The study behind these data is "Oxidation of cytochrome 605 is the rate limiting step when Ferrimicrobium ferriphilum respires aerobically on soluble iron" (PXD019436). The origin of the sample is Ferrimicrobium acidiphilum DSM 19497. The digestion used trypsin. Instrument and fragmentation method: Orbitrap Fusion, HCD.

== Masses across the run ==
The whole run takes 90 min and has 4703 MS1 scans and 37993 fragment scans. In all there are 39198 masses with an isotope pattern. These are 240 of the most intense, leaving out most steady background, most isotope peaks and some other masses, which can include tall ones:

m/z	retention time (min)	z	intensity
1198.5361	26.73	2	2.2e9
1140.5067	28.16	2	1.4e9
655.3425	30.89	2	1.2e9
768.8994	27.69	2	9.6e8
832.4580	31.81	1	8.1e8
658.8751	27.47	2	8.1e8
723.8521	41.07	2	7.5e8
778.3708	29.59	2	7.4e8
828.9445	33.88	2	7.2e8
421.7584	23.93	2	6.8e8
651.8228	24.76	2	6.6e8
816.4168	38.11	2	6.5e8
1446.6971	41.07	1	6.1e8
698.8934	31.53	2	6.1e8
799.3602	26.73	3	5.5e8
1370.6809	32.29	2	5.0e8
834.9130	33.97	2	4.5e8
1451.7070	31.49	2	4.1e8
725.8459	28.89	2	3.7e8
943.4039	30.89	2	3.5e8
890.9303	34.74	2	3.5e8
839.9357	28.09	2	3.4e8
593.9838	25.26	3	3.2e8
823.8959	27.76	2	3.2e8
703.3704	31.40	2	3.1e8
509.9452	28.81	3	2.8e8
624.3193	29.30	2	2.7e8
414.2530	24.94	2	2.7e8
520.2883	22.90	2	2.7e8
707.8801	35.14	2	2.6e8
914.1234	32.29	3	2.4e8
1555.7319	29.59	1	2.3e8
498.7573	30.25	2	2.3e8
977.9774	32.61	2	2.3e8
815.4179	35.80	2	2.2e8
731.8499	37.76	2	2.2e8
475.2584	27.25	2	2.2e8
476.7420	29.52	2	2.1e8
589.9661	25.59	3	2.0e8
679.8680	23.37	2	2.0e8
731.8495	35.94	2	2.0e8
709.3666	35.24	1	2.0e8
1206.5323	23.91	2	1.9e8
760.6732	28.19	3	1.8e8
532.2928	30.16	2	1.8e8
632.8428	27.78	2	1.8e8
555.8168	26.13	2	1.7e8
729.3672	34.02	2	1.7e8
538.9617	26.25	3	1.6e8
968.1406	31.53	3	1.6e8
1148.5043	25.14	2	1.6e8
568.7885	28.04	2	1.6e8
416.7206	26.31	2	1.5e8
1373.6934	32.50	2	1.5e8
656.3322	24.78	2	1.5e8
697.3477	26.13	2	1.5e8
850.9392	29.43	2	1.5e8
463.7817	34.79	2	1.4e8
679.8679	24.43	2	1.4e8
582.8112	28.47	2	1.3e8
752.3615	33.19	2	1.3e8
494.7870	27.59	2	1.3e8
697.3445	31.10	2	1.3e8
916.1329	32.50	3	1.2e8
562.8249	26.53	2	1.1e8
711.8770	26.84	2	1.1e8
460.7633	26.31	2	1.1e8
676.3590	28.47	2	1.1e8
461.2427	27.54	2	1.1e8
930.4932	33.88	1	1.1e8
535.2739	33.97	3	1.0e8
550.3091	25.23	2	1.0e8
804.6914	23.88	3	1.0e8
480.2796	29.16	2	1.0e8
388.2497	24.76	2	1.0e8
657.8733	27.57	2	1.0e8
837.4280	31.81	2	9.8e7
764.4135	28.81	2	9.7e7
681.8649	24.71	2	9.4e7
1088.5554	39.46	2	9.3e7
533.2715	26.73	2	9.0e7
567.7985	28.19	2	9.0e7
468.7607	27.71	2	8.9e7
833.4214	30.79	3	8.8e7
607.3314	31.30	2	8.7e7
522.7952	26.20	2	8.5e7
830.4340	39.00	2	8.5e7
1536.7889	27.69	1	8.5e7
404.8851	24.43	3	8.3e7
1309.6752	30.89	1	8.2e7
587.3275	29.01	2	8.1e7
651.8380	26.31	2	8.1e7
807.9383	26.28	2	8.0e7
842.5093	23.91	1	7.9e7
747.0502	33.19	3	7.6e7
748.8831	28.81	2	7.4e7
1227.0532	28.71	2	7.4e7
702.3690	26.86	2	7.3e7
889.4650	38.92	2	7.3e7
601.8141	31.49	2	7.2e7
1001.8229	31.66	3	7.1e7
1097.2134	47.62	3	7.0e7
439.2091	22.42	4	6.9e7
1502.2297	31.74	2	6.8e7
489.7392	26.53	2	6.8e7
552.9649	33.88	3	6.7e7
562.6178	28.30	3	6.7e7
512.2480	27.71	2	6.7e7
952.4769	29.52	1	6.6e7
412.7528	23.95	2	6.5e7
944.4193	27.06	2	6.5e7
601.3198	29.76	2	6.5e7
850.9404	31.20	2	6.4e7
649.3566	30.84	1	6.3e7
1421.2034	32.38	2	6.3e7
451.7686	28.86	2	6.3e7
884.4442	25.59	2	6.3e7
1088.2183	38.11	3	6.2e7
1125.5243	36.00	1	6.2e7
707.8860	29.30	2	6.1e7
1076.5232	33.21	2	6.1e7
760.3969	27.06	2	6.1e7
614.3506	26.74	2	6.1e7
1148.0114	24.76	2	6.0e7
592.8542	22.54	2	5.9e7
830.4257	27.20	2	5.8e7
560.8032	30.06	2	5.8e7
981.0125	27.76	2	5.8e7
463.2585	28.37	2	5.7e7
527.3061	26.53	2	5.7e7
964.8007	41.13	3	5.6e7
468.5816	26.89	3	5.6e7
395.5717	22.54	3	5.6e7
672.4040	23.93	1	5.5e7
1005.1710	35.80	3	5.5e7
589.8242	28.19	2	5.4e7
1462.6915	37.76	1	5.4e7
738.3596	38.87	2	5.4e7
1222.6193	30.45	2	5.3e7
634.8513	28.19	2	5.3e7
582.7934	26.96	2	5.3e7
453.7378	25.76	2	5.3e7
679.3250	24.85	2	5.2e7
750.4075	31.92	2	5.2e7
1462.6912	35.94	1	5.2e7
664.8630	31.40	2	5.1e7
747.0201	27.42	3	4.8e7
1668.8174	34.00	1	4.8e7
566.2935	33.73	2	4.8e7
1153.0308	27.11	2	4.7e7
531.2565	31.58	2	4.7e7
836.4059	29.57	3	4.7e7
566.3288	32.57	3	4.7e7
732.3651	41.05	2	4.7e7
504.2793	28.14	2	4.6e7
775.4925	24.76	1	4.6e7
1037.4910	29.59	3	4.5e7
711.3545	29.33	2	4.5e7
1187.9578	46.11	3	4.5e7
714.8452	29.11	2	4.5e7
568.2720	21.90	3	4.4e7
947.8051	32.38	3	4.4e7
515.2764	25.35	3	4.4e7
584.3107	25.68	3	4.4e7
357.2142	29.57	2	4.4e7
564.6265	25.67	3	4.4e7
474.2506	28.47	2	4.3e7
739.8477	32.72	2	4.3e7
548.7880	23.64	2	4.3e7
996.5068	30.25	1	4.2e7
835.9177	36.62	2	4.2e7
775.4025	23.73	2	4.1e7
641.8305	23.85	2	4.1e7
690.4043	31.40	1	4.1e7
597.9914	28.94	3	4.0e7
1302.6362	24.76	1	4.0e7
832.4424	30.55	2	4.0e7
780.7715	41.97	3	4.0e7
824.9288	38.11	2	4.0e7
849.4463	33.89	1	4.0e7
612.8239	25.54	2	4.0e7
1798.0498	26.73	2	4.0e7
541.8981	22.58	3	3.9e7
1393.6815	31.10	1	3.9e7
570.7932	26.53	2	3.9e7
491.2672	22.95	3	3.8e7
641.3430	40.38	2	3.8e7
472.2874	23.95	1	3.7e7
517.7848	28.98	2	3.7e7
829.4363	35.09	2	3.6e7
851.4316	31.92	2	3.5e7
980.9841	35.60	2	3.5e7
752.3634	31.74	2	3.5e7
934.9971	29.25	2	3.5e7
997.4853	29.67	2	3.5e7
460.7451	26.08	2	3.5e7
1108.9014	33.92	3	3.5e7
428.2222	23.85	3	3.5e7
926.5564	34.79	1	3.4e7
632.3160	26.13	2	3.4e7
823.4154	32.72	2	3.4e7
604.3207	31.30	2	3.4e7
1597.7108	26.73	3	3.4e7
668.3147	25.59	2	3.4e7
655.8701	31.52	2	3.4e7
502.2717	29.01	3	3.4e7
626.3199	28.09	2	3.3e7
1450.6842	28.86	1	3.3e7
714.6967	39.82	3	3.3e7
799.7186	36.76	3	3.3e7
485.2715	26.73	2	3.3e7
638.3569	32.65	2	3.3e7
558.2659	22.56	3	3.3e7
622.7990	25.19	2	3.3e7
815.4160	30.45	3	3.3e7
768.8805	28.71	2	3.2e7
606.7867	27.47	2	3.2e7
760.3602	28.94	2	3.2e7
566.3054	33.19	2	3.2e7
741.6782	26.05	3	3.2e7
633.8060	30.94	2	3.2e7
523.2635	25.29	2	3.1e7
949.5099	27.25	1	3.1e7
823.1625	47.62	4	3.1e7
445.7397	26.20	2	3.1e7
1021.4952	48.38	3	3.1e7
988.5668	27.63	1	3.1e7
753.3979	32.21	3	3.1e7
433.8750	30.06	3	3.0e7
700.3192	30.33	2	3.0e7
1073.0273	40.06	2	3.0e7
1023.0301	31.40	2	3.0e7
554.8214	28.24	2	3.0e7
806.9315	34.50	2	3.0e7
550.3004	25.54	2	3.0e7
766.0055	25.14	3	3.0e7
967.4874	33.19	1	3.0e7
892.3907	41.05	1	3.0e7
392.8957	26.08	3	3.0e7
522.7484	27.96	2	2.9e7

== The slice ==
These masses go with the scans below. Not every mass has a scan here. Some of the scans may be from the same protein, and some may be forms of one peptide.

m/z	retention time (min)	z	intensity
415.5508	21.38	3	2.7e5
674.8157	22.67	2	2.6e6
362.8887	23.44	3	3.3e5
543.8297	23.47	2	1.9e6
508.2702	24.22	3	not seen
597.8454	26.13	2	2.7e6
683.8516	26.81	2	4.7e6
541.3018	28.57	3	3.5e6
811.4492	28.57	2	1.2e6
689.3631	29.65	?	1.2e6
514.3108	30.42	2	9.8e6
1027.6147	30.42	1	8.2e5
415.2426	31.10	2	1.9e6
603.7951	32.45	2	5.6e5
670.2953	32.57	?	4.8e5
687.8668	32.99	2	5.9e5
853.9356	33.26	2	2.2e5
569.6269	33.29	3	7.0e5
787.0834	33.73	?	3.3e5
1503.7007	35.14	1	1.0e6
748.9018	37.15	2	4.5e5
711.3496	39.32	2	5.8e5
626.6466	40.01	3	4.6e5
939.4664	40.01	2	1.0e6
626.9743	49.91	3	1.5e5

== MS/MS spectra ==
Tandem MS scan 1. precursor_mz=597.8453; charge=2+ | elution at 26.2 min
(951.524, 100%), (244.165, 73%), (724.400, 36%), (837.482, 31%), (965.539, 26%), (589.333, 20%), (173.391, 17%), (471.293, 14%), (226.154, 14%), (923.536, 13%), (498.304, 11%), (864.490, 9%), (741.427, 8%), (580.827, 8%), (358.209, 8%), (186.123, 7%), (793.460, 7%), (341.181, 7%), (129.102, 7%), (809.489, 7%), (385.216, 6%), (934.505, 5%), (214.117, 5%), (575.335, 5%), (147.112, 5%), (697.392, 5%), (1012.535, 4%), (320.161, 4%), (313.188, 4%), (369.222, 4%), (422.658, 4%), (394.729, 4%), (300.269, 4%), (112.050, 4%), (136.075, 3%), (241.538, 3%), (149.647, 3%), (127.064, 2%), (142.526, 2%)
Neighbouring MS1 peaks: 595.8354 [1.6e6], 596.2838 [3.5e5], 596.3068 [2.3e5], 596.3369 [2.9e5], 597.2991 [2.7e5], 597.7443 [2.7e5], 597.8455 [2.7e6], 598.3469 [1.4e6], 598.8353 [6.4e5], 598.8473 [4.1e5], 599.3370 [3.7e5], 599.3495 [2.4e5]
What each peak is: 147.11: y1 +K, 244.17: y2 +P, 358.21: y3 +N, 471.29: y4 +L, 697.39: y6 +PE, 385.22: b3 +RVE, 498.30: b4 +L, 724.40: b6 +PE, 837.48: b7 +L, 951.52: b8 +N, 129.10: y1-H2O, 226.15: y2-H2O, 341.18: y3-NH3, 934.51: b8-NH3, 809.49: a7, 923.54: a8, 589.33: prec-NH3++
Interpretation: RVELPELNPK, near certain, 99%

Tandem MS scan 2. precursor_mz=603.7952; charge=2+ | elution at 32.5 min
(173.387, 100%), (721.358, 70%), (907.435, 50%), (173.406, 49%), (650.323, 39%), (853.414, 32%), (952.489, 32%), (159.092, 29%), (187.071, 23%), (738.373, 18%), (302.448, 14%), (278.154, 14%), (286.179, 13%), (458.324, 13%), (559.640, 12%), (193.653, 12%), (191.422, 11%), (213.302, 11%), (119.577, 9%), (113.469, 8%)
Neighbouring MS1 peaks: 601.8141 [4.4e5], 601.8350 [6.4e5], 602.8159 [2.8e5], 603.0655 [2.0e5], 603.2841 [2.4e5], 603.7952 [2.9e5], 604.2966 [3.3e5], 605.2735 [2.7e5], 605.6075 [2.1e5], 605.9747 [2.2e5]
What each peak is: 278.15: y2 +MK, 650.32: y6, 721.36: y7 +A, 907.44: y8 +W, 187.07: b2 +GE, 159.09: immonium W
Interpretation: GELWAASVDMK, near certain, 99%

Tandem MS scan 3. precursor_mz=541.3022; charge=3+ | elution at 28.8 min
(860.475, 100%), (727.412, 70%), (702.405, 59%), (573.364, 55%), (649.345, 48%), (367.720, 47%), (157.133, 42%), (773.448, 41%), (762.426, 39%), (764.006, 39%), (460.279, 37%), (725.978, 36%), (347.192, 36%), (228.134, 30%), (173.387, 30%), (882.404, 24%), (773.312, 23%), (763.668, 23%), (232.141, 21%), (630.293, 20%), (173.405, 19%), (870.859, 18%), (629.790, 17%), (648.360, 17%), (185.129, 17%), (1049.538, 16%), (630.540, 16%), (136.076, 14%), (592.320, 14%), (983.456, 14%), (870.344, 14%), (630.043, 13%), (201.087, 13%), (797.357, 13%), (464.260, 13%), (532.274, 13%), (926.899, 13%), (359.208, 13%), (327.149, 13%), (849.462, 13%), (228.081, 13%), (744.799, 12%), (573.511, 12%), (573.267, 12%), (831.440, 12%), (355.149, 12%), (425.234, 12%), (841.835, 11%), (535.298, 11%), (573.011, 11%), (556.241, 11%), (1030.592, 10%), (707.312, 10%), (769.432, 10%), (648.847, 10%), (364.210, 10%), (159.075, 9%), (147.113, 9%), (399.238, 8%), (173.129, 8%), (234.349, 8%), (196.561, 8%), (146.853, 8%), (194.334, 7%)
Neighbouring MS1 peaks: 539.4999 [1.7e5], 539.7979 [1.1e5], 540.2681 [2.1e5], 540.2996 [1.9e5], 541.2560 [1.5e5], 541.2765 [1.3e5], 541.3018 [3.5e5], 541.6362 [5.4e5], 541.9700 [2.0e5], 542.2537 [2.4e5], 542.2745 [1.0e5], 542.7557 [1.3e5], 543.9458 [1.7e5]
What each peak is: 147.11: y1 +K, 347.19: y3 +AE, 460.28: y4 +I, 573.36: y5 +L, 702.41: y6 +E, 773.45: y7 +A, 860.48: y8 +S, 1030.59: y10 +GI, 648.36: y12++ +HQ, 228.13: b3 +GGL, 464.26: b5 +VH, 592.32: b6 +Q, 649.35: b7 +G, 762.43: b8 +I, 849.46: b9 +S, 425.23: b9++, 1049.54: b11 +AE, 831.44: b9-H2O, 535.30: prec-H2O+++, 157.13: IA-CO internal, 159.08: SA internal, 185.13: IA internal, 201.09: AE internal
Interpretation: GGLVHQGISAELIAEK, near certain, 99%

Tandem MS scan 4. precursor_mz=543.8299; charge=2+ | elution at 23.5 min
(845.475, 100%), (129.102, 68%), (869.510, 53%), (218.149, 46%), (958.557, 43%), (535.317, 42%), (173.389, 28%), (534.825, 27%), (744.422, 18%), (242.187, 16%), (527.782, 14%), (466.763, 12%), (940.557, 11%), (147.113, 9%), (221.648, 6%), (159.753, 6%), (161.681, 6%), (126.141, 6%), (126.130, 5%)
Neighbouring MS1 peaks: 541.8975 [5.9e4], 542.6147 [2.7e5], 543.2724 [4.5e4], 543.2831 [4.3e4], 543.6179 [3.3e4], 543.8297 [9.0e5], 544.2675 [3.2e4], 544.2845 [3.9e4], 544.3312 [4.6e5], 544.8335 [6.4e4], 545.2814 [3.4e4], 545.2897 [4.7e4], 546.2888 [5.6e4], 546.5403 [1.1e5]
What each peak is: 147.11: y1 +K, 218.15: y2 +A, 744.42: y8, 845.48: y9 +T, 958.56: y10 +L, 242.19: b2 +KL, 869.51: b9, 940.56: b10 +A, 129.10: y1-H2O, 534.83: prec-H2O++, 535.32: prec-NH3++
Interpretation: KLTGAGILDAK, near certain, 99%

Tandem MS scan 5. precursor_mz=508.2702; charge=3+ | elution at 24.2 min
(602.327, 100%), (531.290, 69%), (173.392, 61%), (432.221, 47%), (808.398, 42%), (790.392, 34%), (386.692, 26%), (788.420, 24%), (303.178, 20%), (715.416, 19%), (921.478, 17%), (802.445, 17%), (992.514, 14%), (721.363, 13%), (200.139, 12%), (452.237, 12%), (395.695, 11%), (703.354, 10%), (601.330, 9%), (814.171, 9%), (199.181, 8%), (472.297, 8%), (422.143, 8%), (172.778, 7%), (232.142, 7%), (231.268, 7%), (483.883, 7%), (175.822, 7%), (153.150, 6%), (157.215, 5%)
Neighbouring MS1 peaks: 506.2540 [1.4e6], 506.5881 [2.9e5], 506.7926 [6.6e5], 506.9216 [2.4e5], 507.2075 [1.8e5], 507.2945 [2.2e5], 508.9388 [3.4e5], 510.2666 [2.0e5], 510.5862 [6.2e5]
What each peak is: 232.14: y2 +GR, 303.18: y3 +A, 432.22: y4 +E, 531.29: y5 +V, 602.33: y6 +A, 715.42: y7 +L, 802.45: y8 +S, 721.36: b7, 808.40: b8 +S, 921.48: b9 +L, 992.51: b10 +A, 703.35: b7-H2O, 790.39: b8-H2O, 395.70: b8-H2O++, 452.24: b9-H2O++
Interpretation: RFGGTTTSLAVEAGR, near certain, 99%

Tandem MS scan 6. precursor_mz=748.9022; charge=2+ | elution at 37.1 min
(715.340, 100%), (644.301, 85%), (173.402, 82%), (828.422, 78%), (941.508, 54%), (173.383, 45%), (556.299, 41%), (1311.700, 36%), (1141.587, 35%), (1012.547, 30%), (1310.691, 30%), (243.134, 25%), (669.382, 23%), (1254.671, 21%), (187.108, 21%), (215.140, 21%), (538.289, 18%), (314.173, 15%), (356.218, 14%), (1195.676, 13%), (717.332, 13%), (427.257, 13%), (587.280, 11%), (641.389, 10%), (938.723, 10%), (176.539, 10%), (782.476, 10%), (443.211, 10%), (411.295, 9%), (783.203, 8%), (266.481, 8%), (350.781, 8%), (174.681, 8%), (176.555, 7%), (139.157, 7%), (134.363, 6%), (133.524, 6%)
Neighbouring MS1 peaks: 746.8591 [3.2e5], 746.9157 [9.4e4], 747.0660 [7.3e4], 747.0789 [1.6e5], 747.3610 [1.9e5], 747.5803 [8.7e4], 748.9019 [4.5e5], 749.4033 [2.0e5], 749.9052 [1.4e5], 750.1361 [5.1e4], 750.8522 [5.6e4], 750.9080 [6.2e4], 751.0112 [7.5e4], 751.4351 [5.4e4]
What each peak is: 187.11: y2 +PA, 587.28: y5 +ERD, 644.30: y6 +G, 715.34: y7 +A, 828.42: y8 +I, 941.51: y9 +L, 1012.55: y10 +A, 1141.59: y11 +E, 1254.67: y12 +I, 243.13: b2 +EI, 356.22: b3 +I, 556.30: b5 +EA, 669.38: b6 +L, 1195.68: b11, 1310.69: b12 +D, 538.29: b5-H2O, 215.14: a2, 641.39: a6, 314.17: IEA internal, 427.26: IIEA internal, 1311.70: b12 13C
Interpretation: EIIEALIAGERDPA, near certain, 99%

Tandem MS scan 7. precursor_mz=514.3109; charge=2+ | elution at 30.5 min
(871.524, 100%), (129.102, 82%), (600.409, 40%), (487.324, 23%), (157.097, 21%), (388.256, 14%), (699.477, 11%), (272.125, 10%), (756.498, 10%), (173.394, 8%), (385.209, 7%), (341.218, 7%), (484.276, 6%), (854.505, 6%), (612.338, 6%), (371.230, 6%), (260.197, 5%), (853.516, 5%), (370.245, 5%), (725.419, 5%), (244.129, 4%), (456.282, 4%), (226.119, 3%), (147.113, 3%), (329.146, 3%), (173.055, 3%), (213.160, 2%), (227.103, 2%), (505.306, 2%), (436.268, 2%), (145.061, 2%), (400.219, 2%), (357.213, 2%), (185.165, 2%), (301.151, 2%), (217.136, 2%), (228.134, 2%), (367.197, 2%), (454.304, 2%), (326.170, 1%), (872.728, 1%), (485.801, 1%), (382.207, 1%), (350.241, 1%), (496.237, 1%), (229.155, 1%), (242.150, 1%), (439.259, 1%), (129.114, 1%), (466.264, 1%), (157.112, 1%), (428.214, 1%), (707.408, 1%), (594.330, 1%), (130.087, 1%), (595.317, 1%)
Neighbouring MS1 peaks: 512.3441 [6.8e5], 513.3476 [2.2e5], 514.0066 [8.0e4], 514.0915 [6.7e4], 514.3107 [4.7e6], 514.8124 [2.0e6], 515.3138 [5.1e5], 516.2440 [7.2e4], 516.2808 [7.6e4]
What each peak is: 147.11: y1 +K, 260.20: y2 +L, 388.26: y3 +Q, 487.32: y4 +V, 600.41: y5 +L, 699.48: y6 +V, 350.24: y6++, 756.50: y7 +G, 871.52: y8 +N(+0.98), 436.27: y8++, 485.80: y9++ +V, 157.10: b2 +GV, 272.13: b3 +N(+0.98), 329.15: b4 +G, 428.21: b5 +V, 130.09: y1-NH3, 370.25: y3-H2O, 371.23: y3-NH3, 854.51: y8-NH3, 129.10: a2, 244.13: a3, 301.15: a4, 400.22: a5, 505.31: prec-H2O++, 145.06: N(+0.98)G-CO internal, 173.06: N(+0.98)G internal, 185.17: VL-CO internal, 213.16: VL internal, 228.13: VQ internal, 242.15: QL internal, 341.22: LVQ internal, 385.21: N(+0.98)GVL internal, 454.30: LVQL internal
Interpretation: GVN(+0.98)GVLVQLK, near certain, 99%

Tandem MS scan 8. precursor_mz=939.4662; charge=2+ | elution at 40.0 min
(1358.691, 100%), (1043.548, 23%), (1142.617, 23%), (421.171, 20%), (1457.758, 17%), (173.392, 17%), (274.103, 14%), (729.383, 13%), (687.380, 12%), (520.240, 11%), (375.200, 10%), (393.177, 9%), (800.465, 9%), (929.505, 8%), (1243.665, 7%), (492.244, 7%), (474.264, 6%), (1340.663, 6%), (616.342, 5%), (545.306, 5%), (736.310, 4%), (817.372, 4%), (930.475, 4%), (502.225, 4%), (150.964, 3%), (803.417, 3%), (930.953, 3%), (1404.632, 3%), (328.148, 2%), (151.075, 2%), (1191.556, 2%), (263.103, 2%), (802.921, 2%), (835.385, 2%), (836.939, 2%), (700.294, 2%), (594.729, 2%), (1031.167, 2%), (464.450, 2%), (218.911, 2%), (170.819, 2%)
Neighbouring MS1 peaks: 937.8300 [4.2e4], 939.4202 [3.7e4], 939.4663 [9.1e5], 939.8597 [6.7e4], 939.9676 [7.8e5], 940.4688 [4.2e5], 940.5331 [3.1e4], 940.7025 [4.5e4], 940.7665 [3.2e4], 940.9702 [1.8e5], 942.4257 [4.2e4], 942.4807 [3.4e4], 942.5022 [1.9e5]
What each peak is: 375.20: y3 +AER, 474.26: y4 +V, 545.31: y5 +A, 616.34: y6 +A, 687.38: y7 +A, 800.47: y8 +I, 929.51: y9 +E, 1043.55: y10 +N, 1142.62: y11 +V, 1243.67: y12 +T, 1358.69: y13 +N(+0.98), 1457.76: y14 +V, 729.38: y14++, 802.92: y15++ +F, 274.10: b3 +SAD, 421.17: b4 +F, 520.24: b5 +V, 736.31: b7 +N(+0.98)T, 835.39: b8 +V, 1191.56: b11 +NEI, 502.23: b5-H2O, 817.37: b8-H2O, 393.18: a4, 492.24: a5, 930.95: prec-NH3++, 263.10: DF internal, 803.42: y15++ 13C
Interpretation: SADFVN(+0.98)TVNEIAAAVAER, near certain, 99%

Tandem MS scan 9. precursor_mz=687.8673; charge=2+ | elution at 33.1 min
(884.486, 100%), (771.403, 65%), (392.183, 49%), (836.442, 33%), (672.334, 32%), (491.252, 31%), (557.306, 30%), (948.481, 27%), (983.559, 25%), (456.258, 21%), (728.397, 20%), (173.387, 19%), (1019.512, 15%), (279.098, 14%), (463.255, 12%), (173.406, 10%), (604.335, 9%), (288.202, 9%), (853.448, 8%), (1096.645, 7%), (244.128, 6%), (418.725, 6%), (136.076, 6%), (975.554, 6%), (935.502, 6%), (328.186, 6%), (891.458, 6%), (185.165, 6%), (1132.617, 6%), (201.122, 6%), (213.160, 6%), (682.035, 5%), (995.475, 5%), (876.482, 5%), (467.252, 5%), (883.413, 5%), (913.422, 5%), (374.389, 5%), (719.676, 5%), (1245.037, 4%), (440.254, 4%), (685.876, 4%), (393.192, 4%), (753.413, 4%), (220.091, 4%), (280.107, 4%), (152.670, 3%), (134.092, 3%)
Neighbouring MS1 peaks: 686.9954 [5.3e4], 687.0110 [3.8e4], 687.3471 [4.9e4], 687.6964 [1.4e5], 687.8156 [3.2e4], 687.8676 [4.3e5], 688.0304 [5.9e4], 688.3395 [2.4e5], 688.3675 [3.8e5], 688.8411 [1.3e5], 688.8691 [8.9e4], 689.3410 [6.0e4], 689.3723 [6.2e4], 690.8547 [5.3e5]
What each peak is: 456.26: y4, 557.31: y5 +T, 672.33: y6 +D, 771.40: y7 +V, 884.49: y8 +I, 983.56: y9 +V, 1096.65: y10 +L, 279.10: b2 +YD, 392.18: b3 +L, 491.25: b4 +V, 604.34: b5 +I, 463.26: a4, 185.17: LV-CO internal, 213.16: LV internal, 328.19: DLV internal, 136.08: immonium Y
Interpretation: YDLVIVDTPPSR, near certain, 99%

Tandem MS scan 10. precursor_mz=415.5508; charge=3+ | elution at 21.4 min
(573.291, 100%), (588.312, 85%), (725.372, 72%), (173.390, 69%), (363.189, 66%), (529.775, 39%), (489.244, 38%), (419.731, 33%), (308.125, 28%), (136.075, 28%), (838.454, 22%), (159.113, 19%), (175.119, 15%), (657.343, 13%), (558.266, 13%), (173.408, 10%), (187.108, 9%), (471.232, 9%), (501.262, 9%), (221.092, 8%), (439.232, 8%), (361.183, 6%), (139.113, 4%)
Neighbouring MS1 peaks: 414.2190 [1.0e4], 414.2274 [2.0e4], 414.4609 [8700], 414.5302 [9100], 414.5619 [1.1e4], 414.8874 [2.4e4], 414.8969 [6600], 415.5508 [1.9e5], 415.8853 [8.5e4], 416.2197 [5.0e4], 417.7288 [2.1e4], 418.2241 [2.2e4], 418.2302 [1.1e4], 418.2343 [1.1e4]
What each peak is: 175.12: y1 +R, 361.18: y3 +AD, 489.24: y4 +Q, 588.31: y5 +V, 725.37: y6 +H, 363.19: y6++, 838.45: y7 +L, 419.73: y7++, 501.26: y8++ +Y, 529.78: y9++ +G, 573.29: y10++ +S, 187.11: b2 +VS, 657.34: b6, 471.23: y4-H2O, 159.11: a2, 221.09: GY internal, 308.13: SGY internal, 136.08: immonium Y
Interpretation: VSGYLHVQADR, near certain, 99%

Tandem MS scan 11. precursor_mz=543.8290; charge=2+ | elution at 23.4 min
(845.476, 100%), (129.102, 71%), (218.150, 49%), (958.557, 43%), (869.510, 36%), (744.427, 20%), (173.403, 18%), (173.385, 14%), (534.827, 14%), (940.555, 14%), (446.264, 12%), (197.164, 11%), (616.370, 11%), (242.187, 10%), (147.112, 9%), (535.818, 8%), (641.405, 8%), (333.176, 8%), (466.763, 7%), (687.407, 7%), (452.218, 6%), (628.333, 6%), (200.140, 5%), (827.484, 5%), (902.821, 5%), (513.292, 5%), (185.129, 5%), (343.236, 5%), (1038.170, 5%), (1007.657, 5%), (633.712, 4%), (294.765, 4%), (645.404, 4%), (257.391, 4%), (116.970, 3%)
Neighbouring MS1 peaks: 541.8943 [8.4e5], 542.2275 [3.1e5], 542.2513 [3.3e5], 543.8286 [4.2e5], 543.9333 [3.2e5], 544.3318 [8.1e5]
Same precursor as scan 4 and at about the same time. The peaks in common include scan 4's b2, b9, b10, y1, y2, y8, y9 and y10.
What each peak is: 147.11: y1 +K, 218.15: y2 +A, 333.18: y3 +D, 446.26: y4 +L, 616.37: y6 +GI, 687.41: y7 +A, 744.43: y8 +G, 845.48: y9 +T, 958.56: y10 +L, 242.19: b2 +KL, 343.24: b3 +T, 641.41: b7, 869.51: b9 +LD, 940.56: b10 +A, 129.10: y1-H2O, 200.14: y2-H2O, 534.83: prec-H2O++
Interpretation: KLTGAGILDAK, near certain, 99%

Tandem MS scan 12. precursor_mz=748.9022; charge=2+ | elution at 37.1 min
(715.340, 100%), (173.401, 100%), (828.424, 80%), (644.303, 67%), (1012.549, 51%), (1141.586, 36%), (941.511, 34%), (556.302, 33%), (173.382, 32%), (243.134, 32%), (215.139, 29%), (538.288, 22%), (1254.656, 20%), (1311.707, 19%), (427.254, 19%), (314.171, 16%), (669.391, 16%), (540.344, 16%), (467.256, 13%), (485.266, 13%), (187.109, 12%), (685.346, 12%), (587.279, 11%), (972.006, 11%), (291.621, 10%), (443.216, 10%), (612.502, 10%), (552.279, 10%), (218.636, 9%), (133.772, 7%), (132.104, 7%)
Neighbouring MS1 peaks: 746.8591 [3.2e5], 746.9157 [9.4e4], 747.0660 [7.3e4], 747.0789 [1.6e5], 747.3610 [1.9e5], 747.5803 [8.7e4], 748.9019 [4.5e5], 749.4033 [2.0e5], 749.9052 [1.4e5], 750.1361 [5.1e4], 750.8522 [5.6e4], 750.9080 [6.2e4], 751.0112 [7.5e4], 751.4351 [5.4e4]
The same precursor as scan 6 and at about the same time. Recurring here: scan 6's y5, y6, y7, y8, y9, y10, y11 and y12.
What each peak is: 187.11: y2 +PA, 587.28: y5 +ERD, 644.30: y6 +G, 715.34: y7 +A, 828.42: y8 +I, 941.51: y9 +L, 1012.55: y10 +A, 1141.59: y11 +E, 1254.66: y12 +I, 243.13: b2 +EI, 485.27: b4 +IE, 556.30: b5 +A, 669.39: b6 +L, 467.26: b4-H2O, 538.29: b5-H2O, 215.14: a2, 314.17: IEA internal, 427.25: IIEA internal
Interpretation: EIIEALIAGERDPA, near certain, 99%

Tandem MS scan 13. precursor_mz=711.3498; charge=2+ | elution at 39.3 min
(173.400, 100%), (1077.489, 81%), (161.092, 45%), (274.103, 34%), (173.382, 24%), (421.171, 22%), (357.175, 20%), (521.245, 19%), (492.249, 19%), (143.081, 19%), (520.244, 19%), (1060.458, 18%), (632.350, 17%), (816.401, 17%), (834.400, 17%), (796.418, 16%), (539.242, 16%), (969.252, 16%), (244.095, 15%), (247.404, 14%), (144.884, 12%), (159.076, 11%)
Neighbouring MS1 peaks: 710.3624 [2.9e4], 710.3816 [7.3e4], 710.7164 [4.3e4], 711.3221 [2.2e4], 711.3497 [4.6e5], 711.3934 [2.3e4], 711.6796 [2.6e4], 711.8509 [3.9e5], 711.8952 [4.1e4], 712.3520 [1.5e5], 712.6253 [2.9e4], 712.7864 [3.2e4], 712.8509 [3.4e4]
Against scan 8, this peptide measures about 456.23 Da lighter. The peaks in common include scan 8's b3, b4 and b5.
What each peak is: 161.09: y2 +AA, 159.08: b2 +SA, 274.10: b3 +D, 421.17: b4 +F, 520.24: b5 +V, 834.40: b8 +NTV, 1077.49: b10 +NE, 143.08: y2-H2O, 1060.46: b10-NH3, 492.25: a5, 244.10: NE internal, 357.18: NEI internal
Interpretation: SADFVNTVNEIAAA, near certain, 99%

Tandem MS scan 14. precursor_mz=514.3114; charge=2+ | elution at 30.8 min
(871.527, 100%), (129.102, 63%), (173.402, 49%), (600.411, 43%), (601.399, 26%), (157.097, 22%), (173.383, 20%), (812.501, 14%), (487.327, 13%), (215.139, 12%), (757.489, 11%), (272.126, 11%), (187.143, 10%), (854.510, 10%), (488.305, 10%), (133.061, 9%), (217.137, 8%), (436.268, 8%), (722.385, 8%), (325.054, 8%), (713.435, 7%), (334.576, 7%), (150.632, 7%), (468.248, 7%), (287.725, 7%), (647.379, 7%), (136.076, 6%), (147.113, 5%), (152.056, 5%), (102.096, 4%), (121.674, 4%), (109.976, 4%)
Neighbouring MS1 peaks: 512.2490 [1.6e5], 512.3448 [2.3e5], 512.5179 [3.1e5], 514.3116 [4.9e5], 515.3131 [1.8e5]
The same precursor as scan 7 and at about the same time. Shared peaks include scan 7's b2, b3, y1, y4, y5, y8 and y8++.
What each peak is: 147.11: y1 +K, 487.33: y4 +VQL, 600.41: y5 +L, 871.53: y8 +N(+0.98)GV, 436.27: y8++, 157.10: b2 +GV, 272.13: b3 +N(+0.98), 854.51: y8-NH3, 129.10: a2
Interpretation: GVN(+0.98)GVLVQLK, very likely, 90%; or GVNGVLVQ(+0.98)LK, long shot, 5%
Same sequence; the site is what is uncertain.

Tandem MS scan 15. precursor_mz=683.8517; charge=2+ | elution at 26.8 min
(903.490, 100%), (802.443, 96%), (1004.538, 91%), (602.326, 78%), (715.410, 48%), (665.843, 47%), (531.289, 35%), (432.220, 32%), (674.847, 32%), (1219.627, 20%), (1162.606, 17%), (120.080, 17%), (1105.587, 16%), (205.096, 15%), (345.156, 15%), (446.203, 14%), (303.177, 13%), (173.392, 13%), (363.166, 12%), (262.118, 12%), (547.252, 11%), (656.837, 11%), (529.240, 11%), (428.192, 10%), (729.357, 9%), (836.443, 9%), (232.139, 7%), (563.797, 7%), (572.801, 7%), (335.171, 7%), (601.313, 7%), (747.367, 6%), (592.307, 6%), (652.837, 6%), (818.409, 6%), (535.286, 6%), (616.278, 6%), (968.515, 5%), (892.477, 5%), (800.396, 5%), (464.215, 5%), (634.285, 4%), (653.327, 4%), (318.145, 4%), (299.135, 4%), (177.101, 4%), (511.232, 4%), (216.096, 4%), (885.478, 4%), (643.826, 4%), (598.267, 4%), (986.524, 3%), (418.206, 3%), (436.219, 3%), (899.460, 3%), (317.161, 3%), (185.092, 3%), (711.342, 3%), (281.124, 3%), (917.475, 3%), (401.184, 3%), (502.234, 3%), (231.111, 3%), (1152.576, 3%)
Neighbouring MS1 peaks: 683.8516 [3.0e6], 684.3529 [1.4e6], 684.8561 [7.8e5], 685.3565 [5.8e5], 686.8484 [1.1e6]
Relative to scan 5, the neutral mass is about 156.10 Da lighter. Recurring here: scan 5's y2, y3, y4, y5, y6, y7 and y8.
What each peak is: 232.14: y2 +GR, 303.18: y3 +A, 432.22: y4 +E, 531.29: y5 +V, 602.33: y6 +A, 715.41: y7 +L, 802.44: y8 +S, 903.49: y9 +T, 1004.54: y10 +T, 1105.59: y11 +T, 1162.61: y12 +G, 1219.63: y13 +G, 205.10: b2 +FG, 262.12: b3 +G, 363.17: b4 +T, 464.22: b5 +T, 885.48: y9-H2O, 986.52: y10-H2O, 572.80: y12-H2O++, 601.31: y13-H2O++, 345.16: b4-H2O, 446.20: b5-H2O, 547.25: b6-H2O, 634.29: b7-H2O, 747.37: b8-H2O, 818.41: b9-H2O, 917.48: b10-H2O, 177.10: a2, 335.17: a4, 436.22: a5, 674.85: prec-H2O++, 216.10: GGT internal, 120.08: immonium F
Interpretation: FGGTTTSLAVEAGR, near certain, 99%

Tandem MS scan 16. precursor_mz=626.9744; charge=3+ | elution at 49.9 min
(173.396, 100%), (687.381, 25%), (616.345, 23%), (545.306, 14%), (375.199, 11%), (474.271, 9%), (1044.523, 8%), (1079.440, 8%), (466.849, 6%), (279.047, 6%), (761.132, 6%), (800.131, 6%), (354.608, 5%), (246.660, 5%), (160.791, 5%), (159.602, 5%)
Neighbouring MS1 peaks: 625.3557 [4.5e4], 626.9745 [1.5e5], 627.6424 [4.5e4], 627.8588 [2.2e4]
Against scan 8, this peptide measures about 0.98 Da heavier. The peaks in common include that scan's y3, y4, y5, y6 and y7. Shifted by that mass: scan 8's y10 to 1044.52.
What each peak is: 375.20: y3 +AER, 474.27: y4 +V, 545.31: y5 +A, 616.35: y6 +A, 687.38: y7 +A, 1044.52: y10 +N(+0.98)EI, 1079.44: b10
Interpretation: SADFVN(+0.98)TVN(+0.98)EIAAAVAER, likely, 80%

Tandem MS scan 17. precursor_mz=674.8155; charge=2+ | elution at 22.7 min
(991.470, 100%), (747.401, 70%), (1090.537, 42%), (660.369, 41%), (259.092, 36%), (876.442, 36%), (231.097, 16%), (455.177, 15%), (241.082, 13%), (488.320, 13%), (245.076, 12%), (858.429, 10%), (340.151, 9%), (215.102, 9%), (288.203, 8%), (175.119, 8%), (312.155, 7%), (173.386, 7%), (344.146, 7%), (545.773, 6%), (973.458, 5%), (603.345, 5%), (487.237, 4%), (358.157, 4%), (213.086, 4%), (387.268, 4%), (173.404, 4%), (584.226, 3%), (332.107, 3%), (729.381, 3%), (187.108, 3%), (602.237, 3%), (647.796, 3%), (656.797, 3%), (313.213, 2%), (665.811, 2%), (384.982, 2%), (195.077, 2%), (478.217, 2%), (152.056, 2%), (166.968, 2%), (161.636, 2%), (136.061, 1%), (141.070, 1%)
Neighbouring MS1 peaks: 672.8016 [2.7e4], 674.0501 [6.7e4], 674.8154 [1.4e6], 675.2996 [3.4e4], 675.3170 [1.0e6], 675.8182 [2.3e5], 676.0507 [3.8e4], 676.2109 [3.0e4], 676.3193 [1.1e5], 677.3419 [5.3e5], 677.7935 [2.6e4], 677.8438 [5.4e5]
What each peak is: 175.12: y1 +R, 288.20: y2 +I, 387.27: y3 +V, 488.32: y4 +T, 603.35: y5 +D, 660.37: y6 +G, 747.40: y7 +S, 876.44: y8 +E, 991.47: y9 +D, 1090.54: y10 +V, 545.77: y10++, 259.09: b2 +EE, 358.16: b3 +V, 602.24: b5 +DE, 858.43: y8-H2O, 973.46: y9-H2O, 487.24: y9-H2O++, 241.08: b2-H2O, 340.15: b3-H2O, 455.18: b4-H2O, 584.23: b5-H2O, 231.10: a2, 665.81: prec-H2O++, 187.11: VD-CO internal, 215.10: VD internal, 245.08: DE internal, 332.11: DES internal, 344.15: EVD internal
Interpretation: EEVDESGDTVIR, near certain, 99%

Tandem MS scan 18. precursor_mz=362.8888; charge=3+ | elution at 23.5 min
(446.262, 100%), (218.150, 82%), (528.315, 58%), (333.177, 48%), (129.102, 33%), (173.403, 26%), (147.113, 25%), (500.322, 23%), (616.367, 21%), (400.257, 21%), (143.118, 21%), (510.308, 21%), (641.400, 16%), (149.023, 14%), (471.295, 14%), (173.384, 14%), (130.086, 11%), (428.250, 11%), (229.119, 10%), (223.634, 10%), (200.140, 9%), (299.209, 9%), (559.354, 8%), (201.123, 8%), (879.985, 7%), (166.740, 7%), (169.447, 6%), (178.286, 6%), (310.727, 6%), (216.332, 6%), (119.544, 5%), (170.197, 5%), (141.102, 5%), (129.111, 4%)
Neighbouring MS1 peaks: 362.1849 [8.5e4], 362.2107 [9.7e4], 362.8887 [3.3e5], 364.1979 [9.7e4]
The same neutral mass as scan 11, at another charge and at about the same time. The peaks in common include that scan's b7, y1, y2, y3, y4 and y6.
What each peak is: 147.11: y1 +K, 218.15: y2 +A, 333.18: y3 +D, 446.26: y4 +L, 223.63: y4++, 616.37: y6 +GI, 400.26: b4, 471.30: b5 +A, 528.32: b6 +G, 641.40: b7 +I, 129.10: y1-H2O, 130.09: y1-NH3, 200.14: y2-H2O, 201.12: y2-NH3, 428.25: y4-H2O, 510.31: b6-H2O, 500.32: a6, 229.12: LD internal
Interpretation: KLTGAGILDAK, near certain, 99%

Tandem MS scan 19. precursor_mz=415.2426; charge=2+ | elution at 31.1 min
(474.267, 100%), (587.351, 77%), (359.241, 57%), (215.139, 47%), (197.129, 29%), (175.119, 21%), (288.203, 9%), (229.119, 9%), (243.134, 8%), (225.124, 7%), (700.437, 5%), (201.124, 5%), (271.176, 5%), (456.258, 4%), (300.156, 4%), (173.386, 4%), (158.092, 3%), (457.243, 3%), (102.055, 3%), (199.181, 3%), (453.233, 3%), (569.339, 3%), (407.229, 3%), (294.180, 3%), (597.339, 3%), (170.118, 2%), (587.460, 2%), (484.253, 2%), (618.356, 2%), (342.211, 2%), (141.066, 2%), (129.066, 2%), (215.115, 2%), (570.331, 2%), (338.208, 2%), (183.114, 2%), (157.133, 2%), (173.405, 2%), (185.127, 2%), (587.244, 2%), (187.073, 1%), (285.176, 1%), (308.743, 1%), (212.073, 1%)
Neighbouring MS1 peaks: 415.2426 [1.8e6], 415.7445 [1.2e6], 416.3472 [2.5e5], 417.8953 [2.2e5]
What each peak is: 175.12: y1 +R, 288.20: y2 +L, 359.24: y3 +A, 474.27: y4 +D, 587.35: y5 +L, 294.18: y5++, 700.44: y6 +L, 243.13: b2 +EL, 158.09: y1-NH3, 271.18: y2-NH3, 342.21: y3-NH3, 456.26: y4-H2O, 457.24: y4-NH3, 569.34: y5-H2O, 570.33: y5-NH3, 285.18: y5-H2O++, 225.12: b2-H2O, 338.21: b3-H2O, 453.23: b4-H2O, 102.06: a1, 215.14: a2, 157.13: AL-CO internal, 185.13: AL internal, 187.07: DA internal, 201.12: LD-CO internal, 229.12: LD internal, 300.16: LDA internal
Interpretation: ELLDALR, near certain, 99%

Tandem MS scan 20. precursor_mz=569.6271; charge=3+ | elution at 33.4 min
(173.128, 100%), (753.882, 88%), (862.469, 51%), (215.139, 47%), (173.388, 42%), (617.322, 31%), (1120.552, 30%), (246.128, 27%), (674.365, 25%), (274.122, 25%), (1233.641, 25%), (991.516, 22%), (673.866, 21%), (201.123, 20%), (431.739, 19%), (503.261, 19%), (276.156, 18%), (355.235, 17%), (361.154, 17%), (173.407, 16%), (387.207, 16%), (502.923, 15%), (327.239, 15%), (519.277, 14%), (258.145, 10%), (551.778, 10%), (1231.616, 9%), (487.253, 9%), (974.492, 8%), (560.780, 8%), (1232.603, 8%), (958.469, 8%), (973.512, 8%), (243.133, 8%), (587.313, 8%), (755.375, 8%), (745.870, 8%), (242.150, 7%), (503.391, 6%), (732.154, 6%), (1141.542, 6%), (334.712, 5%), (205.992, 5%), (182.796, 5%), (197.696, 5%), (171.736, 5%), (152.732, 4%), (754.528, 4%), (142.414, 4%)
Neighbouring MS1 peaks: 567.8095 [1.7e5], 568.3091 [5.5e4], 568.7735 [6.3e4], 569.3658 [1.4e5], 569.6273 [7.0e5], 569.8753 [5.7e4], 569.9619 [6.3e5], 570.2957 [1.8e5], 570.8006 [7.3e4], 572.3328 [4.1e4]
What each peak is: 276.16: y2 +EK, 519.28: y4 +KD, 862.47: y7 +PFV, 431.74: y7++, 991.52: y8 +Q(+0.98), 1120.55: y9 +E, 560.78: y9++, 1233.64: y10 +L, 617.32: y10++, 673.87: y11++ +L, 753.88: y12++ +C(+57.02), 502.92: y12+++, 201.12: b2 +SI, 361.15: b3 +C(+57.02), 258.15: y2-H2O, 973.51: y8-H2O, 974.49: y8-NH3, 487.25: y8-H2O++, 551.78: y9-H2O++, 173.13: a2, 215.14: LE-CO internal, 243.13: LE internal, 246.13: IC(+57.02)-CO internal, 274.12: IC(+57.02) internal, 387.21: IC(+57.02)L internal, 503.26: y12+++ 13C, 674.37: y11++ 13C
Interpretation: SIC(+57.02)LLEQ(+0.98)PFVKDEK, near certain, 99%

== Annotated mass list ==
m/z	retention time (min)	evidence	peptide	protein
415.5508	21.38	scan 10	VSGYLHVQADR	tsf
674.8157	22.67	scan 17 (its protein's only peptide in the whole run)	EEVDESGDTVIR	DUF4193 family protein (A0A0D8FX87) (rests on one peptide)
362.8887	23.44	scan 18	KLTGAGILDAK	tsf
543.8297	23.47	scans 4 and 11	KLTGAGILDAK	tsf
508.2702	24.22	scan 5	RFGGTTTSLAVEAGR	fabH
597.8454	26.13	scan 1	RVELPELNPK	Anion-transporting ATPase (A0A0D8FVU0)
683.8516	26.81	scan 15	FGGTTTSLAVEAGR	fabH
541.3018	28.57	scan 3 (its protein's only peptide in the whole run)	GGLVHQGISAELIAEK	pcaF1 (rests on one peptide)
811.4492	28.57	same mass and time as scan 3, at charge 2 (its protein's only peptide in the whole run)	GGLVHQGISAELIAEK	pcaF1 (rests on one peptide)
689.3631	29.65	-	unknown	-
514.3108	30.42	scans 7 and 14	GVN(+0.98)GVLVQLK	tsf
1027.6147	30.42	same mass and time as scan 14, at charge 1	GVN(+0.98)GVLVQLK (site uncertain)	tsf
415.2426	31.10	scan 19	ELLDALR	Anion-transporting ATPase (A0A0D8FVU0)
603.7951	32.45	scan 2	GELWAASVDMK	Anion-transporting ATPase (A0A0D8FVU0)
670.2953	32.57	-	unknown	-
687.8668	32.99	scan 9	YDLVIVDTPPSR	Anion-transporting ATPase (A0A0D8FVU0)
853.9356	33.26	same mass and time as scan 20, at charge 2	SIC(+57.02)LLEQ(+0.98)PFVKDEK	tsf
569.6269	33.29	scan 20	SIC(+57.02)LLEQ(+0.98)PFVKDEK	tsf
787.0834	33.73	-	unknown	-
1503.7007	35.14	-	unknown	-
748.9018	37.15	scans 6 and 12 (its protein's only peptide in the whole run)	EIIEALIAGERDPA	Transposase IS116/IS110/IS902 family protein (A0A0D8FUF2) (rests on one peptide)
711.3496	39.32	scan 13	SADFVNTVNEIAAA	tsf
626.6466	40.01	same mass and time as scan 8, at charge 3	SADFVN(+0.98)TVNEIAAAVAER	tsf
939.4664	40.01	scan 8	SADFVN(+0.98)TVNEIAAAVAER	tsf
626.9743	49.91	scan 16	SADFVN(+0.98)TVN(+0.98)EIAAAVAER (uncertain)	tsf, if the peptide is right

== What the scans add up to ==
- Scans 1, 2, 9 and 19: 4 peptides of Anion-transporting ATPase (FEAC_18510, A0A0D8FVU0). These scans cover residues 70-90, 144-155 and 339-345 of its 382 residues.
- Scans 4, 7, 8, 10, 11, 13, 14, 18 and 20: 6 peptides of Elongation factor Ts (tsf, A0A0D8FVW0). These scans cover residues 14-24, 87-104, 143-163 and 230-243 of its 265 residues. Scan 16 may belong here too.
- Scans 5 and 15: 2 peptides of Beta-ketoacyl-[acyl-carrier-protein] synthase III (fabH, A0A0D8FRN1). These scans cover residues 43-57 of its 307 residues.